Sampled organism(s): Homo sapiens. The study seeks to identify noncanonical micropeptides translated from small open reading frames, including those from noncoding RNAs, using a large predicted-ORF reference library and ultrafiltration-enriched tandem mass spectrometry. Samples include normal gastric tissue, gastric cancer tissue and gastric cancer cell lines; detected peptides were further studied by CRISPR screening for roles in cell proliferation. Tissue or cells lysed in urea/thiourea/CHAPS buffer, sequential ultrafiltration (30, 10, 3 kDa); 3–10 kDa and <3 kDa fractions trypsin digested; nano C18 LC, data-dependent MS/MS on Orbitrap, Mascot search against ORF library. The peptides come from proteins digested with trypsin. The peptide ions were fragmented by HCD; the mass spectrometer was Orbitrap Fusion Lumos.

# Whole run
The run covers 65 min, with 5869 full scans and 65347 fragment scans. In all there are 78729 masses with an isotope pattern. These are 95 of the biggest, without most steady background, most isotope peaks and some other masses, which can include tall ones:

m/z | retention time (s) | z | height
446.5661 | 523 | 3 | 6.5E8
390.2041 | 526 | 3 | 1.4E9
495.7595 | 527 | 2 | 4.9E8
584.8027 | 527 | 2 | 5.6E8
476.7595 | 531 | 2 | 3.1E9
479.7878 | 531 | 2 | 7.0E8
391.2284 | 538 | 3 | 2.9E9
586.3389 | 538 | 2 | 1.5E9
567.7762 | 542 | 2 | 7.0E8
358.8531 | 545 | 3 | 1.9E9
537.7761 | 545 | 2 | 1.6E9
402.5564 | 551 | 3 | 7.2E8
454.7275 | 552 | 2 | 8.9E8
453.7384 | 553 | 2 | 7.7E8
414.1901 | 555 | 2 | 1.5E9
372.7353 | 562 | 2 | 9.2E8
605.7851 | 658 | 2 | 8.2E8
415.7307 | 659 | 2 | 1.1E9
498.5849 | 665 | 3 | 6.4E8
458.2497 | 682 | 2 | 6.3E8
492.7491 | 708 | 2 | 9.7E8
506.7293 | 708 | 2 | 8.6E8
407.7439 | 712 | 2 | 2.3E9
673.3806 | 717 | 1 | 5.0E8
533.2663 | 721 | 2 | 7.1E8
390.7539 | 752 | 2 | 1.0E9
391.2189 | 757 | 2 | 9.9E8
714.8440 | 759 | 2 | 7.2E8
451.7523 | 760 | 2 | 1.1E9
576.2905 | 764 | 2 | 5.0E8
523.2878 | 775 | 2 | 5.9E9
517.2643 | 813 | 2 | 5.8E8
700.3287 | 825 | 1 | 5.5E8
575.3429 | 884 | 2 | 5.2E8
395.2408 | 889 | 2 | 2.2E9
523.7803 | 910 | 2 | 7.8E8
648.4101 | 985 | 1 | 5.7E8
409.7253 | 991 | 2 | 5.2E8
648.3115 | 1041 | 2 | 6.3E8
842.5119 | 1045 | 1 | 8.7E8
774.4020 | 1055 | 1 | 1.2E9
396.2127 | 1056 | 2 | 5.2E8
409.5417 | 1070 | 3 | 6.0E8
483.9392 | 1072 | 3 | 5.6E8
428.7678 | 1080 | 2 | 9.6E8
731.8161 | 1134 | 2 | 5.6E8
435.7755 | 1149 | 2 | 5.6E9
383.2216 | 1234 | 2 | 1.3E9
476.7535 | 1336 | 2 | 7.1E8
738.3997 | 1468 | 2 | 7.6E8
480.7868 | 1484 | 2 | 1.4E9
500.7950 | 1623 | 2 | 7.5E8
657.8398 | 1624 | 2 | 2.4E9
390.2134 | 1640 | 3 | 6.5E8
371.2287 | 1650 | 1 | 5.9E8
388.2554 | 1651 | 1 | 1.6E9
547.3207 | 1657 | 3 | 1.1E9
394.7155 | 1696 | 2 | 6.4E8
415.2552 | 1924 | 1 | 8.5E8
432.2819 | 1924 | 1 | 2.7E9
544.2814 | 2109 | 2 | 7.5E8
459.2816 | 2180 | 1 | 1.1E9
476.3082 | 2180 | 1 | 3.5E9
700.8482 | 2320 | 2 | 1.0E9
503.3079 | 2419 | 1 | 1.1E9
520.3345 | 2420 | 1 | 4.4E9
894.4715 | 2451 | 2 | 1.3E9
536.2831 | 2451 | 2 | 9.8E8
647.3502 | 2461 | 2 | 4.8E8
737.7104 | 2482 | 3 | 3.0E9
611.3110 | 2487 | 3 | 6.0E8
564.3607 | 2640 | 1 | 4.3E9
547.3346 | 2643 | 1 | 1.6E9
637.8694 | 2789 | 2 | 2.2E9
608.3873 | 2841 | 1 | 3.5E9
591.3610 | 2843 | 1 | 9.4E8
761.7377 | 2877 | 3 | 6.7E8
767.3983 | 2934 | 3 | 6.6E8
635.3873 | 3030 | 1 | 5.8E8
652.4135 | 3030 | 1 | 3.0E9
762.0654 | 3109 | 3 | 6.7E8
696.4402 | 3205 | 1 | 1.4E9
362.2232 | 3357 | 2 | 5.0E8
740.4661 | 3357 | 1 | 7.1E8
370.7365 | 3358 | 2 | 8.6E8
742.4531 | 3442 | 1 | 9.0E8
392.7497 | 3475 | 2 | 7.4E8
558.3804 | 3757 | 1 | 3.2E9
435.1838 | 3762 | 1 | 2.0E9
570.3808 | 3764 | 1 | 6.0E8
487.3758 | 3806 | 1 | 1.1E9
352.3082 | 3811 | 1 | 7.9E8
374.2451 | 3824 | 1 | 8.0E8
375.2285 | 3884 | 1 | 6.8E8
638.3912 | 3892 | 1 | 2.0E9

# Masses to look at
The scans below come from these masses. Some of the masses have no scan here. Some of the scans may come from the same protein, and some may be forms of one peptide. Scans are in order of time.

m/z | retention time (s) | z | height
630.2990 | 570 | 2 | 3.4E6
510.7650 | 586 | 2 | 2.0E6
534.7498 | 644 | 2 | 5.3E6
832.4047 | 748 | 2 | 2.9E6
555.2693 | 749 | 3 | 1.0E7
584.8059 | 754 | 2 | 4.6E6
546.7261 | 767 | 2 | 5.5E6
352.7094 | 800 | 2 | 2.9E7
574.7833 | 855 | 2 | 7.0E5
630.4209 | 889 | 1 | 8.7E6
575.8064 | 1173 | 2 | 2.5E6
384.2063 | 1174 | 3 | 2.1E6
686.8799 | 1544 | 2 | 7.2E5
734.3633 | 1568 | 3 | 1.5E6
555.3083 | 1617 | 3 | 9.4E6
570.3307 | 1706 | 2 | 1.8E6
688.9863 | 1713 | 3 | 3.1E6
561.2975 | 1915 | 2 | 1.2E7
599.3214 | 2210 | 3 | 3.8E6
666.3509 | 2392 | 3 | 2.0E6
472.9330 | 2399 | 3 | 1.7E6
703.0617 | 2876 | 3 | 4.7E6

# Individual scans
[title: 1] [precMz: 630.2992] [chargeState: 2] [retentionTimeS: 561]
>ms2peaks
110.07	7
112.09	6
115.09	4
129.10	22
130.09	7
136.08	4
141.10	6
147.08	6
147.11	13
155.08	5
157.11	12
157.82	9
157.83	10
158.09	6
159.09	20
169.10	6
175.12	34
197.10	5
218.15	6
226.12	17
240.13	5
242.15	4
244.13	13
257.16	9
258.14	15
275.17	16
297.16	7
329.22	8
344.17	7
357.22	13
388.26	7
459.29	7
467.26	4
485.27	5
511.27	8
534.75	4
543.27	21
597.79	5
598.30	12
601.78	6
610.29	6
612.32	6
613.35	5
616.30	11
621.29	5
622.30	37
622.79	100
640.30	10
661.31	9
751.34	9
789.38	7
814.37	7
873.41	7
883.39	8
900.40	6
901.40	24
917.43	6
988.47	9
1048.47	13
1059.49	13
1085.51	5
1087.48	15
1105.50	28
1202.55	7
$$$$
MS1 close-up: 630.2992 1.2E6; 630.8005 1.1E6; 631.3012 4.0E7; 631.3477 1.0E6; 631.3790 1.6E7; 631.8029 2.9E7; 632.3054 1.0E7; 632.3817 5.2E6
Peak assignments: 147.11 y1, 218.15 y2, 661.31 y6, 789.38 y7, 917.43 y8, 988.47 y9, 1085.51 y10, 543.27 y10++, 129.10 y1-H2O, 130.09 y1-NH3, 900.40 y8-NH3, 534.75 y10-NH3++, 147.08 a2, 244.13 a3, 621.29 precursor-H2O++
Likeliest peptide: SSPAQQAENEAK - 0.99

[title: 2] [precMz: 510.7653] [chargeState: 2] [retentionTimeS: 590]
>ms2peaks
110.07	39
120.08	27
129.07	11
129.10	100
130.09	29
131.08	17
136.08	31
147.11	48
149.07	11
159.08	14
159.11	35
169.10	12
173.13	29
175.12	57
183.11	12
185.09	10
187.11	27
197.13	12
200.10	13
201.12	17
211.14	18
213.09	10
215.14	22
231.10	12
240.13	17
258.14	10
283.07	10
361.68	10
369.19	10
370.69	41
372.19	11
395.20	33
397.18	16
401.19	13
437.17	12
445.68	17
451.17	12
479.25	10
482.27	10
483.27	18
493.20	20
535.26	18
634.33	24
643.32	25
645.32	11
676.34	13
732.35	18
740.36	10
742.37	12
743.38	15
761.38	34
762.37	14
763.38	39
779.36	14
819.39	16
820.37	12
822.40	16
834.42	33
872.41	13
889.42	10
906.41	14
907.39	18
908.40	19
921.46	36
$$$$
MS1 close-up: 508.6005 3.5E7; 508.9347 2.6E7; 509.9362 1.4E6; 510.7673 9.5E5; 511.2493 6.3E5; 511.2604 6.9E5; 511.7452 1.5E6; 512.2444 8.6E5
Peak assignments: none
Likeliest peptide: no reliable match

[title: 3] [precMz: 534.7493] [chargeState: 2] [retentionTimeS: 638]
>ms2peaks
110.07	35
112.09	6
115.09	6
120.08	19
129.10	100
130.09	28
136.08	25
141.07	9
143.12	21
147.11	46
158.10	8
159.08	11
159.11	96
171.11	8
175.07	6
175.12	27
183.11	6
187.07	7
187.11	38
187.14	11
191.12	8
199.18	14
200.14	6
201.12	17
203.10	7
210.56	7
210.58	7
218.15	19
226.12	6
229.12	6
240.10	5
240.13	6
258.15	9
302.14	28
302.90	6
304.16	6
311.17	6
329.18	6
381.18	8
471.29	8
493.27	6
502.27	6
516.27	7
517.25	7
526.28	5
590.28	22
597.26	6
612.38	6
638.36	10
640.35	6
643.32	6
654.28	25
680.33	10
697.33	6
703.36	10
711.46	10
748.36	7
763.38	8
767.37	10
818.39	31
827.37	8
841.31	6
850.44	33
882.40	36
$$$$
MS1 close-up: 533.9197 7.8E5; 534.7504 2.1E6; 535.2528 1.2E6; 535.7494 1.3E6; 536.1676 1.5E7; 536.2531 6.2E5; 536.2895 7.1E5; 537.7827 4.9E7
Peak assignments: 147.11 y1, 381.18 y3, 597.26 y5, 654.28 y6, 767.37 y7, 882.40 y8, 187.11 b2, 302.14 b3, 129.10 y1-H2O, 130.09 y1-NH3, 590.28 y6-CH4SO, 703.36 y7-CH4SO, 818.39 y8-CH4SO, 159.11 a2, 240.13 int LGS-H2O, 258.15 int LGS
Likeliest peptide: SVDLGSESM[+15.9949]K - 0.99

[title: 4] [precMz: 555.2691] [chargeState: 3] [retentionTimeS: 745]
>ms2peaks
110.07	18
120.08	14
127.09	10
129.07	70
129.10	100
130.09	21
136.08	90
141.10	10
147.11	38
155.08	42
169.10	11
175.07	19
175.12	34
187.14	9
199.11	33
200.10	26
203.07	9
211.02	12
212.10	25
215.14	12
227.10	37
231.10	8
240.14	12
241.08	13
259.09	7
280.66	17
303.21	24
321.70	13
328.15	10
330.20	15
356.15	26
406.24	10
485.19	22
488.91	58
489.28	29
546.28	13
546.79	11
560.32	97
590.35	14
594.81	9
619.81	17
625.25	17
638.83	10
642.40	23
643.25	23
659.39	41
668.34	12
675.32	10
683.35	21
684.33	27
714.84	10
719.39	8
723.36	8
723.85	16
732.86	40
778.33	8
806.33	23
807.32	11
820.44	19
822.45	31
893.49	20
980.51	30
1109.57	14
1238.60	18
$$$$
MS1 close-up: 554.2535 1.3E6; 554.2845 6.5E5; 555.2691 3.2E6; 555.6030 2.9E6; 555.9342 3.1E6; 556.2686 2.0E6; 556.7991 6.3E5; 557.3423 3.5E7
Peak assignments: 175.12 y1, 303.21 y2, 489.28 y4, 560.32 y5, 280.66 y5++, 659.39 y6, 330.20 y6++, 822.45 y7, 893.49 y8, 980.51 y9, 1109.57 y10, 1238.60 y11, 619.81 y11++, 684.33 y12++, 732.86 y13++, 488.91 y13+++, 129.07 b2, 200.10 b3, 546.28 y10-H2O++, 675.32 y12-H2O++, 723.85 y13-H2O++, 141.10 int AP-CO, 169.10 int AP, 199.11 int PE-CO, 227.10 int PE, 231.10 int EE-CO, 240.14 int AAP, 241.08 int EE-H2O, 259.09 int EE, 356.15 int PEE, 485.19 int PEEE, 136.08 Imm-Y
Likeliest peptide: GAAPEEESAYVAGEKR - 0.99

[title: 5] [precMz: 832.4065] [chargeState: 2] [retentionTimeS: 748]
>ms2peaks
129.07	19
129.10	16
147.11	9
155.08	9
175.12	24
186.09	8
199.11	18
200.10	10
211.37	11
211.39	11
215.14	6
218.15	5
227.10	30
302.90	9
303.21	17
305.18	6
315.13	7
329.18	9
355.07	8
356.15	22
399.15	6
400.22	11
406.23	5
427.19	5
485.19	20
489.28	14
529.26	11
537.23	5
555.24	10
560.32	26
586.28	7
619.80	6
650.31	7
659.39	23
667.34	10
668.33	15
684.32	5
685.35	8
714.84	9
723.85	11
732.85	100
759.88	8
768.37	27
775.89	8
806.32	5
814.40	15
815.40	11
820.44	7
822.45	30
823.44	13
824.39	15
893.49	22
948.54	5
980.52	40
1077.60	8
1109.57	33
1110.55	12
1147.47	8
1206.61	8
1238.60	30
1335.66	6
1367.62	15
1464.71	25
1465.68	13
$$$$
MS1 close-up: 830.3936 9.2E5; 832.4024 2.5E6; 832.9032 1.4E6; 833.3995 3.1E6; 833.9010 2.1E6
The same neutral mass as scan 4, at another charge and at about the same time. Recurring here: scan 4's y6, y7, y8, y9, y10, y11, y11++ and y13++.
Peak assignments: 175.12 y1, 303.21 y2, 489.28 y4, 560.32 y5, 659.39 y6, 822.45 y7, 893.49 y8, 980.52 y9, 1109.57 y10, 1238.60 y11, 619.80 y11++, 1464.71 y13, 732.85 y13++, 768.37 y14++, 129.07 b2, 200.10 b3, 555.24 b6, 723.85 y13-H2O++, 537.23 b6-H2O, 199.11 int PE-CO, 227.10 int PE, 356.15 int PEE, 427.19 int APEE, 485.19 int PEEE
Likeliest peptide: GAAPEEESAYVAGEKR - 0.99

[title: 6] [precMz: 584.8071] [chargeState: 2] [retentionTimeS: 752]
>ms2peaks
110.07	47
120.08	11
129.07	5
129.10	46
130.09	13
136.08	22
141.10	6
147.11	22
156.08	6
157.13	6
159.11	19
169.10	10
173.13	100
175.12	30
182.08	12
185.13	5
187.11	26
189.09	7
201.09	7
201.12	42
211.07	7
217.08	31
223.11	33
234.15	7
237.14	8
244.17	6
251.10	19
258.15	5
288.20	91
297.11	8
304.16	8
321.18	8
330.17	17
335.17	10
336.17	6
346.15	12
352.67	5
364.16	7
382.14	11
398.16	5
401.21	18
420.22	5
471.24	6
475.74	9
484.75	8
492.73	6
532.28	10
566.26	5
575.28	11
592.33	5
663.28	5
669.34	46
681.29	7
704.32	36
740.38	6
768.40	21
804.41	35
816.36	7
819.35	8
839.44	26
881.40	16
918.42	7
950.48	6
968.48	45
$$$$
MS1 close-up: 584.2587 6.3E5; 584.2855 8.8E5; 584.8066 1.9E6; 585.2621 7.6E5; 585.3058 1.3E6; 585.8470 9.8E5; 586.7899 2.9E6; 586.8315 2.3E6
Peak assignments: 175.12 y1, 288.20 y2, 532.28 y4, 669.34 y5, 335.17 y5++, 768.40 y6, 839.44 y7, 420.22 y7++, 968.48 y8, 484.75 y8++, 201.12 b2, 330.17 b3, 401.21 b4, 881.40 b8, 950.48 y8-H2O, 475.74 y8-H2O++, 173.13 a2, 237.14 int VH, 382.14 int HED, 110.07 Imm-H
Likeliest peptide: SIEAVHEDIR - 0.99

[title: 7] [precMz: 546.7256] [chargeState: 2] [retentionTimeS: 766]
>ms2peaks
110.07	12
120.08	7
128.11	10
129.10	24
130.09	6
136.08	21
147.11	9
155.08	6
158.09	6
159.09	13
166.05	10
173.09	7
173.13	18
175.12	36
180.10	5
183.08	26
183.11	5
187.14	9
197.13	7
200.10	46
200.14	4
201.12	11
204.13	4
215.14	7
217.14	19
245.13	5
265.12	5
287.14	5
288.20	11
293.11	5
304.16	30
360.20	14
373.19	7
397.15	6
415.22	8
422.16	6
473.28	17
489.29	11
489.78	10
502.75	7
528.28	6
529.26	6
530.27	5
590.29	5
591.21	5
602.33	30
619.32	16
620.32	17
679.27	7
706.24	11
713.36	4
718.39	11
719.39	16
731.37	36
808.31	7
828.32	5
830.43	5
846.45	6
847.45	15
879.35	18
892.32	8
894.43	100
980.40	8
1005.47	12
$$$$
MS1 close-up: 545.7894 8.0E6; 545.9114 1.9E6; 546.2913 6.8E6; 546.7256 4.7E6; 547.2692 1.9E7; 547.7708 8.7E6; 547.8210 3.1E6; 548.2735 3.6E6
Peak assignments: 166.05 y1, 591.21 y6, 706.24 y7, 892.32 y8, 201.12 b2, 828.32 y8-CH4SO, 183.11 b2-H2O, 173.13 a2, 110.07 Imm-H, 159.09 Imm-W
Likeliest peptide: VTWDGHSGSM[+15.9949] - 0.55

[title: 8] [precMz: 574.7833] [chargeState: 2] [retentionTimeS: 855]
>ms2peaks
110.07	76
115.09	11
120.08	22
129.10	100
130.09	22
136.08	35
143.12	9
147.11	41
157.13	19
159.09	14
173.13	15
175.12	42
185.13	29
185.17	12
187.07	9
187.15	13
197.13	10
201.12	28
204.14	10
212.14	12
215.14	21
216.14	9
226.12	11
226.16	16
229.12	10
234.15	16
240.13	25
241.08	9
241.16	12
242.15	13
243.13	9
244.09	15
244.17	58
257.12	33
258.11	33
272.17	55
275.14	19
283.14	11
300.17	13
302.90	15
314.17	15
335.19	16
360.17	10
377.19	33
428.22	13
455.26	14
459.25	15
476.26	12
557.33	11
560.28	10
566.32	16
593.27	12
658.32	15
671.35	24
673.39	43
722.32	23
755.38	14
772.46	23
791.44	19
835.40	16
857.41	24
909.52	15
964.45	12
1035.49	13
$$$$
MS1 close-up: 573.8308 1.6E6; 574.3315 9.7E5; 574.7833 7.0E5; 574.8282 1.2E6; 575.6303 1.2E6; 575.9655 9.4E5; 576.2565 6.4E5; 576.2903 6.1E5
Peak assignments: 175.12 y1, 593.27 y5, 722.32 y6, 835.40 y7, 964.45 y8, 1035.49 y9, 185.13 b2, 314.17 b3, 658.32 y6-CH4SO, 157.13 a2
Likeliest peptide: IAEIEAEM[+15.9949]AR - 0.90

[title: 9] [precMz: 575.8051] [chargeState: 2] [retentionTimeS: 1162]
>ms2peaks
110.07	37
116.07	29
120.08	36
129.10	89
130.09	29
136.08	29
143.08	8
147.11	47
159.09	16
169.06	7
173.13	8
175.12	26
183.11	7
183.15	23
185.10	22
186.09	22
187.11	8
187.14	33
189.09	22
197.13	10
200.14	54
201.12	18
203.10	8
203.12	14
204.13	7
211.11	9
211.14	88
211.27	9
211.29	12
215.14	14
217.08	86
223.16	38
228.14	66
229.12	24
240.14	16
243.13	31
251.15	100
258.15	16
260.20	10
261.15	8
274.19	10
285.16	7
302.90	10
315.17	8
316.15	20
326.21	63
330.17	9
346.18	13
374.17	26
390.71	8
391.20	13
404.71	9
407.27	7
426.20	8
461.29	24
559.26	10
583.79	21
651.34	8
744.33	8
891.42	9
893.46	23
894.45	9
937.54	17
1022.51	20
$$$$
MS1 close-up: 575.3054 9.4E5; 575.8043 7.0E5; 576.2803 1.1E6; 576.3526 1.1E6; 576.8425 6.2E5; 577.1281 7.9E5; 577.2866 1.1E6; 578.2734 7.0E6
Peak assignments: 147.11 y1, 260.20 y2, 407.27 y3, 651.34 y5, 893.46 y7, 1022.51 y8, 258.15 b2, 315.17 b5++, 744.33 b6, 891.42 b7, 129.10 y1-H2O, 130.09 y1-NH3, 240.14 b2-H2O, 120.08 Imm-F
Likeliest peptide: KELEEDFIK - 0.99

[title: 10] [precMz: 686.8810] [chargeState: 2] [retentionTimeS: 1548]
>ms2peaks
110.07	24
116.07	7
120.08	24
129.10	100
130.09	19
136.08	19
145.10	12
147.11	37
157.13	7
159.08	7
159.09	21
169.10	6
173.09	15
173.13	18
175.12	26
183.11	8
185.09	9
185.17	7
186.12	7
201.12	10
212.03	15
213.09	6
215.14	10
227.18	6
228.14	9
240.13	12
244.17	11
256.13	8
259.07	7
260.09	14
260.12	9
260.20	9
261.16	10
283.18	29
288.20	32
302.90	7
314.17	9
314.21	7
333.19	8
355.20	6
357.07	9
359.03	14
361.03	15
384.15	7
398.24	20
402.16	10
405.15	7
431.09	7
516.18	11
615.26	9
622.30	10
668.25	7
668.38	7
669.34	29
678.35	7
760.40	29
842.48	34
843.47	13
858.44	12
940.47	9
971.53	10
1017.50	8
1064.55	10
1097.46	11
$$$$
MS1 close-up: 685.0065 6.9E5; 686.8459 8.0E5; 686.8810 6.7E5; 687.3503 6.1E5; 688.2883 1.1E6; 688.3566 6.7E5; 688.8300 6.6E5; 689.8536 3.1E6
Peak assignments: 147.11 y1, 333.19 y2, 842.48 y7, 173.09 b2, 129.10 y1-H2O, 130.09 y1-NH3, 256.13 b3-H2O, 145.10 a2, 678.35 precursor-NH3++, 159.09 Imm-W
Likeliest peptide: TATEKPLGELWK - 0.75

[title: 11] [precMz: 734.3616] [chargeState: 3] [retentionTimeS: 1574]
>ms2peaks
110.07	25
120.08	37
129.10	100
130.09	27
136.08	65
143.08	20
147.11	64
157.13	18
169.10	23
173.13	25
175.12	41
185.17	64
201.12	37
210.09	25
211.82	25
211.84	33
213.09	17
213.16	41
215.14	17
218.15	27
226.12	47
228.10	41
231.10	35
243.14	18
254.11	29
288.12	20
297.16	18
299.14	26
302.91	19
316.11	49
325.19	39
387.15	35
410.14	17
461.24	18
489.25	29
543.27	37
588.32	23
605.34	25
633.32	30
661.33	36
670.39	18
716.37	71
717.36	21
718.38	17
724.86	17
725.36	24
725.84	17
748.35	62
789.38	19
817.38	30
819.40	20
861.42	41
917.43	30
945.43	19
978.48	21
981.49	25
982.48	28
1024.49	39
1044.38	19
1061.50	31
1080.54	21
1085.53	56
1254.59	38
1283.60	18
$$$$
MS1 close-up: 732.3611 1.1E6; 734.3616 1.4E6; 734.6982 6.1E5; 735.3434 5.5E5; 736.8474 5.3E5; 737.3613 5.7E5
Compared with scan 1, this peptide measures about 941.48 Da heavier. Recurring here: that scan's y1, y2, y6, y7, y8, y10 and y10++.
Peak assignments: 147.11 y1, 218.15 y2, 461.24 y4, 661.33 y6, 789.38 y7, 917.43 y8, 1085.53 y10, 543.27 y10++, 978.48 y19++, 129.10 y1-H2O, 130.09 y1-NH3, 201.12 y2-NH3, 228.10 b3-H2O, 299.14 b4-H2O, 297.16 int APQ, 325.19 int PQV
Likeliest peptide: GSTAPQVLSTSSPAQQAENEAK - 0.90

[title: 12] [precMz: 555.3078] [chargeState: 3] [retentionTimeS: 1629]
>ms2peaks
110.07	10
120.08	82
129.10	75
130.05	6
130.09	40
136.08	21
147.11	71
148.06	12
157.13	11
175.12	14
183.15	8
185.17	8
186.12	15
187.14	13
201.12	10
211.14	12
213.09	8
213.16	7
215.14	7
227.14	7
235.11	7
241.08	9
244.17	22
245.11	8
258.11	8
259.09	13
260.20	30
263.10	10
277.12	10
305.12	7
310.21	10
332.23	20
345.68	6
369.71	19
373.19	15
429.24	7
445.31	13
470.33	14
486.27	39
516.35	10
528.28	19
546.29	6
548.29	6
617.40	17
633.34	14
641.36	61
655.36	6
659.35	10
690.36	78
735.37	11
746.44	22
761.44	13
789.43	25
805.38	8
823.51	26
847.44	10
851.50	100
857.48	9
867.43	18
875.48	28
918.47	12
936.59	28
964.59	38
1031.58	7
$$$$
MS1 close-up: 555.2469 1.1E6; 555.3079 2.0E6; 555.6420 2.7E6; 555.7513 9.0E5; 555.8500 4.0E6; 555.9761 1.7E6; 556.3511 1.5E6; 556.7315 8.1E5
Peak assignments: 147.11 y1, 332.23 y3, 445.31 y4, 516.35 y5, 617.40 y6, 746.44 y7, 875.48 y8, 1031.58 y10, 373.19 b3, 486.27 b4, 633.34 b5, 690.36 b6, 345.68 b6++, 789.43 b7, 918.47 b8, 129.10 y1-H2O, 130.09 y1-NH3, 857.48 y8-H2O, 429.24 y8-H2O++, 761.44 a7, 186.12 int GK, 120.08 Imm-F
Likeliest peptide: RTDIFGVEETAIGKK - 0.99

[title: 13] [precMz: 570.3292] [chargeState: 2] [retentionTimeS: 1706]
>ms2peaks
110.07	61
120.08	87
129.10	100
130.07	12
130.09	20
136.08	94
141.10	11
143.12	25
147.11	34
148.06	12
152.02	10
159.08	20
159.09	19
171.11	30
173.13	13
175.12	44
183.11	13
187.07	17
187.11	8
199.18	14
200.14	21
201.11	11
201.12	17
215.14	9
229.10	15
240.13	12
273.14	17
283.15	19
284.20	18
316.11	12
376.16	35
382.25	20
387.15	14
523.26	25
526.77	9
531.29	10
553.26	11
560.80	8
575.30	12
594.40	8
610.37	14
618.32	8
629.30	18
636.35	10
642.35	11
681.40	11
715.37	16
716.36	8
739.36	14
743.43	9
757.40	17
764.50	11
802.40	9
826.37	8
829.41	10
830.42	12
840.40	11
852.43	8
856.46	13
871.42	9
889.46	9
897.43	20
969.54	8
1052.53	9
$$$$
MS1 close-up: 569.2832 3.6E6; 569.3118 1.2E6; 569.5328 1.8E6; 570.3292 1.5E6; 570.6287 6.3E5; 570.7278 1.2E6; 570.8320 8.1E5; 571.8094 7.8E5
Peak assignments: 148.06 y1, 376.16 y3, 629.30 y6, 757.40 y7, 856.46 y8, 969.54 y9, 171.11 b2, 284.20 b3, 764.50 b8, 143.12 a2
Likeliest peptide: VAIVKPGVPME - 0.99

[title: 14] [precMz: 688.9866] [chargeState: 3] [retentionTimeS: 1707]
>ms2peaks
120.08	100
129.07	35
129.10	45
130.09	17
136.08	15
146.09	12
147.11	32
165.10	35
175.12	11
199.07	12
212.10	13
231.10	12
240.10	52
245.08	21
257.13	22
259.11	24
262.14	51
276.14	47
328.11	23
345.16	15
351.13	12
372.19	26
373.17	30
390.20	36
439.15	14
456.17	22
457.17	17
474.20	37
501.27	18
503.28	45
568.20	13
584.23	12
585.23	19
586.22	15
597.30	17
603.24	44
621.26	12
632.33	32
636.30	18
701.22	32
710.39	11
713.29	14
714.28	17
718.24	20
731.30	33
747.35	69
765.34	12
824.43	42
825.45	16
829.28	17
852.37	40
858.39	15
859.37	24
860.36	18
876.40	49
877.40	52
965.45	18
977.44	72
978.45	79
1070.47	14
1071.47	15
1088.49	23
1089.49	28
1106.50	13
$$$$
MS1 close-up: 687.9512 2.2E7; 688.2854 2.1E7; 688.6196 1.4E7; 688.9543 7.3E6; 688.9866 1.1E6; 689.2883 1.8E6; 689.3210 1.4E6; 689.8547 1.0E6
Peak assignments: 147.11 y1, 977.44 y9, 1106.50 y10, 129.10 y1-H2O, 130.09 y1-NH3, 1088.49 y10-H2O, 1070.47 b10-NH3, 231.10 a2, 978.45 y9 isotope, 1071.47 b10-NH3 isotope, 1089.49 y10-H2O isotope
Likeliest peptide: EEKAEGKEGEEATAEAEEK via the M+1 peak - 0.55

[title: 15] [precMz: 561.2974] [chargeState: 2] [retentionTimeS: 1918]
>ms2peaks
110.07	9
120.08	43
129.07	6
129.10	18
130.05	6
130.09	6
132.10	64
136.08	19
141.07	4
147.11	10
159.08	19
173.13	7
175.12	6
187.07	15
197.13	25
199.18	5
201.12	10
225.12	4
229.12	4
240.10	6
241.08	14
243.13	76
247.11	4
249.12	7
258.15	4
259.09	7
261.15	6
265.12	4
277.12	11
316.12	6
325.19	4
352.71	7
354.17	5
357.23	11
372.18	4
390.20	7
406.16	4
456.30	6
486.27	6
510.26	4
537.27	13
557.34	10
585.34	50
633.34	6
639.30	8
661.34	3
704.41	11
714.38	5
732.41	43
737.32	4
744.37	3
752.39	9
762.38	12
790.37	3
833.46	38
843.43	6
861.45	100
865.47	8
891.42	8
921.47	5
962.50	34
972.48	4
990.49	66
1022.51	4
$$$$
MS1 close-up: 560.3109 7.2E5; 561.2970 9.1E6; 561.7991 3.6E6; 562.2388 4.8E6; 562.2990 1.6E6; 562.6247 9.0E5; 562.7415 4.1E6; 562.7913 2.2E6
Peak assignments: 132.10 y1, 261.15 y2, 921.47 y7, 1022.51 y8, 201.12 b2, 357.23 b3, 456.30 b4, 585.34 b5, 732.41 b6, 861.45 b7, 990.49 b8, 243.13 y2-H2O, 372.18 y3-H2O, 843.43 b7-H2O, 972.48 b8-H2O, 173.13 a2, 557.34 a5, 704.41 a6, 833.46 a7, 962.50 a8, 229.12 int VE, 249.12 int EF-CO, 277.12 int EF, 406.16 int EFE, 486.27 int TRVE, 120.08 Imm-F
Likeliest peptide: VTRVEFEEL - 0.99

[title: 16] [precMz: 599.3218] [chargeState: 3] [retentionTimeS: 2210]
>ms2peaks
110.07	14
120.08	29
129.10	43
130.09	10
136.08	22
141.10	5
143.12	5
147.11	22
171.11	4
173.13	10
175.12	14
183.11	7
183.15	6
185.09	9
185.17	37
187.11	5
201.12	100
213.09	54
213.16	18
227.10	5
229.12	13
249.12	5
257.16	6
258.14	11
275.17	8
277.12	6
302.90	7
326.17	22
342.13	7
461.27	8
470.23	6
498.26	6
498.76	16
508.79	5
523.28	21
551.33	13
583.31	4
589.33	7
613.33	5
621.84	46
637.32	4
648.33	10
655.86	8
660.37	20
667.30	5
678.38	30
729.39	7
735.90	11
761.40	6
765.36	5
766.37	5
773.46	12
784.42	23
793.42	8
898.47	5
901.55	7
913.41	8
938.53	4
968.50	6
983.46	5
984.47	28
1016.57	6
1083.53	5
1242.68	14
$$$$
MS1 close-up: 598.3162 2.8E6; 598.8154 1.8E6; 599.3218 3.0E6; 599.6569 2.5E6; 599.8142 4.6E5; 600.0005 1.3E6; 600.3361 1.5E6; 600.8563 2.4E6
Peak assignments: 147.11 y1, 275.17 y2, 461.27 y4, 589.33 y5, 660.37 y6, 773.46 y7, 901.55 y8, 1016.57 y9, 508.79 y9++, 1242.68 y11, 621.84 y11++, 678.38 y12++, 735.90 y13++, 784.42 y14++, 523.28 y14+++, 229.12 b2, 326.17 b3, 761.40 b14++, 129.10 y1-H2O, 130.09 y1-NH3, 257.16 y2-H2O, 258.14 y2-NH3, 613.33 y11-NH3++, 201.12 a2, 185.09 int PD-CO, 187.11 int SV, 213.09 int PD, 227.10 int PE, 342.13 int PED, 470.23 int PEDK, 583.31 int PEDKL, 667.30 int PDLPED
Likeliest peptide: DLPDLPEDKLAQSVQK - 0.99

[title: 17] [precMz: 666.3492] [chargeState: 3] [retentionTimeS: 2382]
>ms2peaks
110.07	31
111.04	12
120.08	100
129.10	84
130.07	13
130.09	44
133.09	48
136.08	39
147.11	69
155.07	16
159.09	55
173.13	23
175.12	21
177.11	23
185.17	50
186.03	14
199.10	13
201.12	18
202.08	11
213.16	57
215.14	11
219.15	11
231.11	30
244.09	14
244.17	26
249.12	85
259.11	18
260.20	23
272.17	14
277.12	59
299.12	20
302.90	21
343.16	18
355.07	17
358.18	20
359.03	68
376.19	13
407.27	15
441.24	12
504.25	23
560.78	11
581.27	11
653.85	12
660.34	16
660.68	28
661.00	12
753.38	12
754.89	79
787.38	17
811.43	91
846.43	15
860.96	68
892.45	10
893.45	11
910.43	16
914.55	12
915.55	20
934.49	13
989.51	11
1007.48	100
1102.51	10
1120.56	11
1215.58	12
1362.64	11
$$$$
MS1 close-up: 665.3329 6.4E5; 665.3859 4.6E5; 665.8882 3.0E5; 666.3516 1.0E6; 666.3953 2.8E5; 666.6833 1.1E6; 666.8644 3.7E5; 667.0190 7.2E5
Against scan 9, this peptide measures about 846.43 Da heavier. Recurring here: that scan's y1, y2, y3 and y7.
Peak assignments: 147.11 y1, 260.20 y2, 407.27 y3, 893.45 y7, 653.85 y10++, 754.89 y12++, 811.43 y13++, 860.96 y14++, 934.49 y15++, 277.12 b2, 376.19 b3, 129.10 y1-H2O, 130.09 y1-NH3, 259.11 b2-H2O, 358.18 b3-H2O, 787.38 b13-NH3++, 249.12 a2, 660.34 precursor-H2O+++, 660.68 precursor-NH3+++, 173.13 int IS-CO, 185.17 int VI-CO, 201.12 int IS, 213.16 int VI, 120.08 Imm-F
Likeliest peptide: EFVISDRKELEEDFIK - 0.99

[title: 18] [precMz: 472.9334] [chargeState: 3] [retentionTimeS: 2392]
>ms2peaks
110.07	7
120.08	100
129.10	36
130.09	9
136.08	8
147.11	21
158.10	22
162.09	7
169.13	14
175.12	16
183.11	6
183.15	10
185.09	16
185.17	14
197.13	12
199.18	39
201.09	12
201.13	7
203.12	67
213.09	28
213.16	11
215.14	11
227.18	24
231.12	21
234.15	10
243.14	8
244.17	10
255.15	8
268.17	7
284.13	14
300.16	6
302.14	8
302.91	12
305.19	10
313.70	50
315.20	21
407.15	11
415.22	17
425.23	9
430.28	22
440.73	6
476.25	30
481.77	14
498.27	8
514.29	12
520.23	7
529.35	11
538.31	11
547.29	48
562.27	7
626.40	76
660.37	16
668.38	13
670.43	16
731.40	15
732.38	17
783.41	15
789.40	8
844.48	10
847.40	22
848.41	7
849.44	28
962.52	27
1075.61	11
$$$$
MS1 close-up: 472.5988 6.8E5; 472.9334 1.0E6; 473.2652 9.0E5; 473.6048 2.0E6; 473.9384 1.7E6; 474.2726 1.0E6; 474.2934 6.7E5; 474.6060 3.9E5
Peak assignments: 147.11 y1, 547.29 y4, 660.37 y5, 962.52 y8, 481.77 y8++, 1075.61 y9, 538.31 y9++, 129.10 y1-H2O, 130.09 y1-NH3
Likeliest peptide: QNVISKSLDERK - 0.90

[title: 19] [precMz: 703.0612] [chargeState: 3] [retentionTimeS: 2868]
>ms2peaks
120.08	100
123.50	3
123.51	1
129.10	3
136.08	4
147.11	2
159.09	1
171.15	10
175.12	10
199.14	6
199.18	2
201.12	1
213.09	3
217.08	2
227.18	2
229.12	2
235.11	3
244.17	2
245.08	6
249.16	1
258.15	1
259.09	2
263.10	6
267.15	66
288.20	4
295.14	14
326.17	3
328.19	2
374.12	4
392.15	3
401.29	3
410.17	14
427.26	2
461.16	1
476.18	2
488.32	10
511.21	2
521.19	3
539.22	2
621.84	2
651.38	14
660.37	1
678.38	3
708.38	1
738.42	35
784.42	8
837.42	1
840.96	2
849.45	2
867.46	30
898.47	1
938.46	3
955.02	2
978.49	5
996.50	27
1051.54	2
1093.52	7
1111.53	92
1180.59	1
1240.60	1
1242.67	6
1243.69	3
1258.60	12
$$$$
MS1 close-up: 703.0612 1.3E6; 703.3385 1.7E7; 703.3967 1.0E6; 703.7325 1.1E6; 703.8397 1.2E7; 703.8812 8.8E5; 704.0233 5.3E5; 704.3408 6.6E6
Compared with scan 16, this peptide measures about 311.22 Da heavier. The peaks in common include that scan's y1, y6, y11, y11++, y12++ and y14++.
Peak assignments: 147.11 y1, 660.37 y6, 1242.67 y11, 621.84 y11++, 678.38 y12++, 784.42 y14++, 840.96 y15++, 898.47 y16++, 955.02 y17++, 199.14 b2, 427.26 b4, 129.10 y1-H2O, 258.15 y2-NH3, 171.15 a2
Likeliest peptide: VVLDLPDLPEDKLAQSVQK - 0.90

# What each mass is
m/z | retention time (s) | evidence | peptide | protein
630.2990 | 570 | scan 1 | SSPAQQAENEAK | NSFL1C
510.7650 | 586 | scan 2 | unknown | -
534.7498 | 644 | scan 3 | SVDLGSESM[+15.9949]K | HYOU1
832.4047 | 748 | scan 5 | GAAPEEESAYVAGEKR | NSFL1C
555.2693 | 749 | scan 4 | GAAPEEESAYVAGEKR | NSFL1C
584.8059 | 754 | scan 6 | SIEAVHEDIR | DTYMK
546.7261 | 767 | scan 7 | VTWDGHSGSM[+15.9949] (uncertain) | SF3A1, if the peptide is right
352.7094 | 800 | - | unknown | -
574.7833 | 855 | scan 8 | IAEIEAEM[+15.9949]AR | DRG1
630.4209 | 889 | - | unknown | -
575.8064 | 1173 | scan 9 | KELEEDFIK | COTL1
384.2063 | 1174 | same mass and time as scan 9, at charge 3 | KELEEDFIK | COTL1
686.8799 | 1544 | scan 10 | TATEKPLGELWK (uncertain) | DTYMK, if the peptide is right
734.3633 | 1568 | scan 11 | GSTAPQVLSTSSPAQQAENEAK | NSFL1C
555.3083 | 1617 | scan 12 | RTDIFGVEETAIGKK | SF3A1
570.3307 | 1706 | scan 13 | VAIVKPGVPME | HYOU1
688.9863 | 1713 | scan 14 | EEKAEGKEGEEATAEAEEK via the M+1 peak (uncertain) | FLII, if the peptide is right
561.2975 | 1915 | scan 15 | VTRVEFEEL | HYOU1
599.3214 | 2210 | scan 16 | DLPDLPEDKLAQSVQK | HYOU1
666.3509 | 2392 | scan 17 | EFVISDRKELEEDFIK | COTL1
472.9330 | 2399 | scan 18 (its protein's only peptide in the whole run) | QNVISKSLDERK | XIRP2 (rests on one peptide)
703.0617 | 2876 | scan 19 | VVLDLPDLPEDKLAQSVQK | HYOU1

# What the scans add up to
- Scans 1, 4, 5 and 11: 3 peptides of NSFL1 cofactor p47 (NSFL1C, Q9UNZ2). These scans cover residues 158-173 and 261-282 of its 370 residues.
- Scans 3, 13, 15, 16 and 19: 5 peptides of Hypoxia up-regulated protein 1 (HYOU1, Q9Y4L1). These scans cover residues 37-57, 343-351 and 704-722 of its 999 residues.
- Scans 9 and 17: 2 peptides of Coactosin-like protein (COTL1, Q14019). These scans cover residues 111-126 of its 142 residues.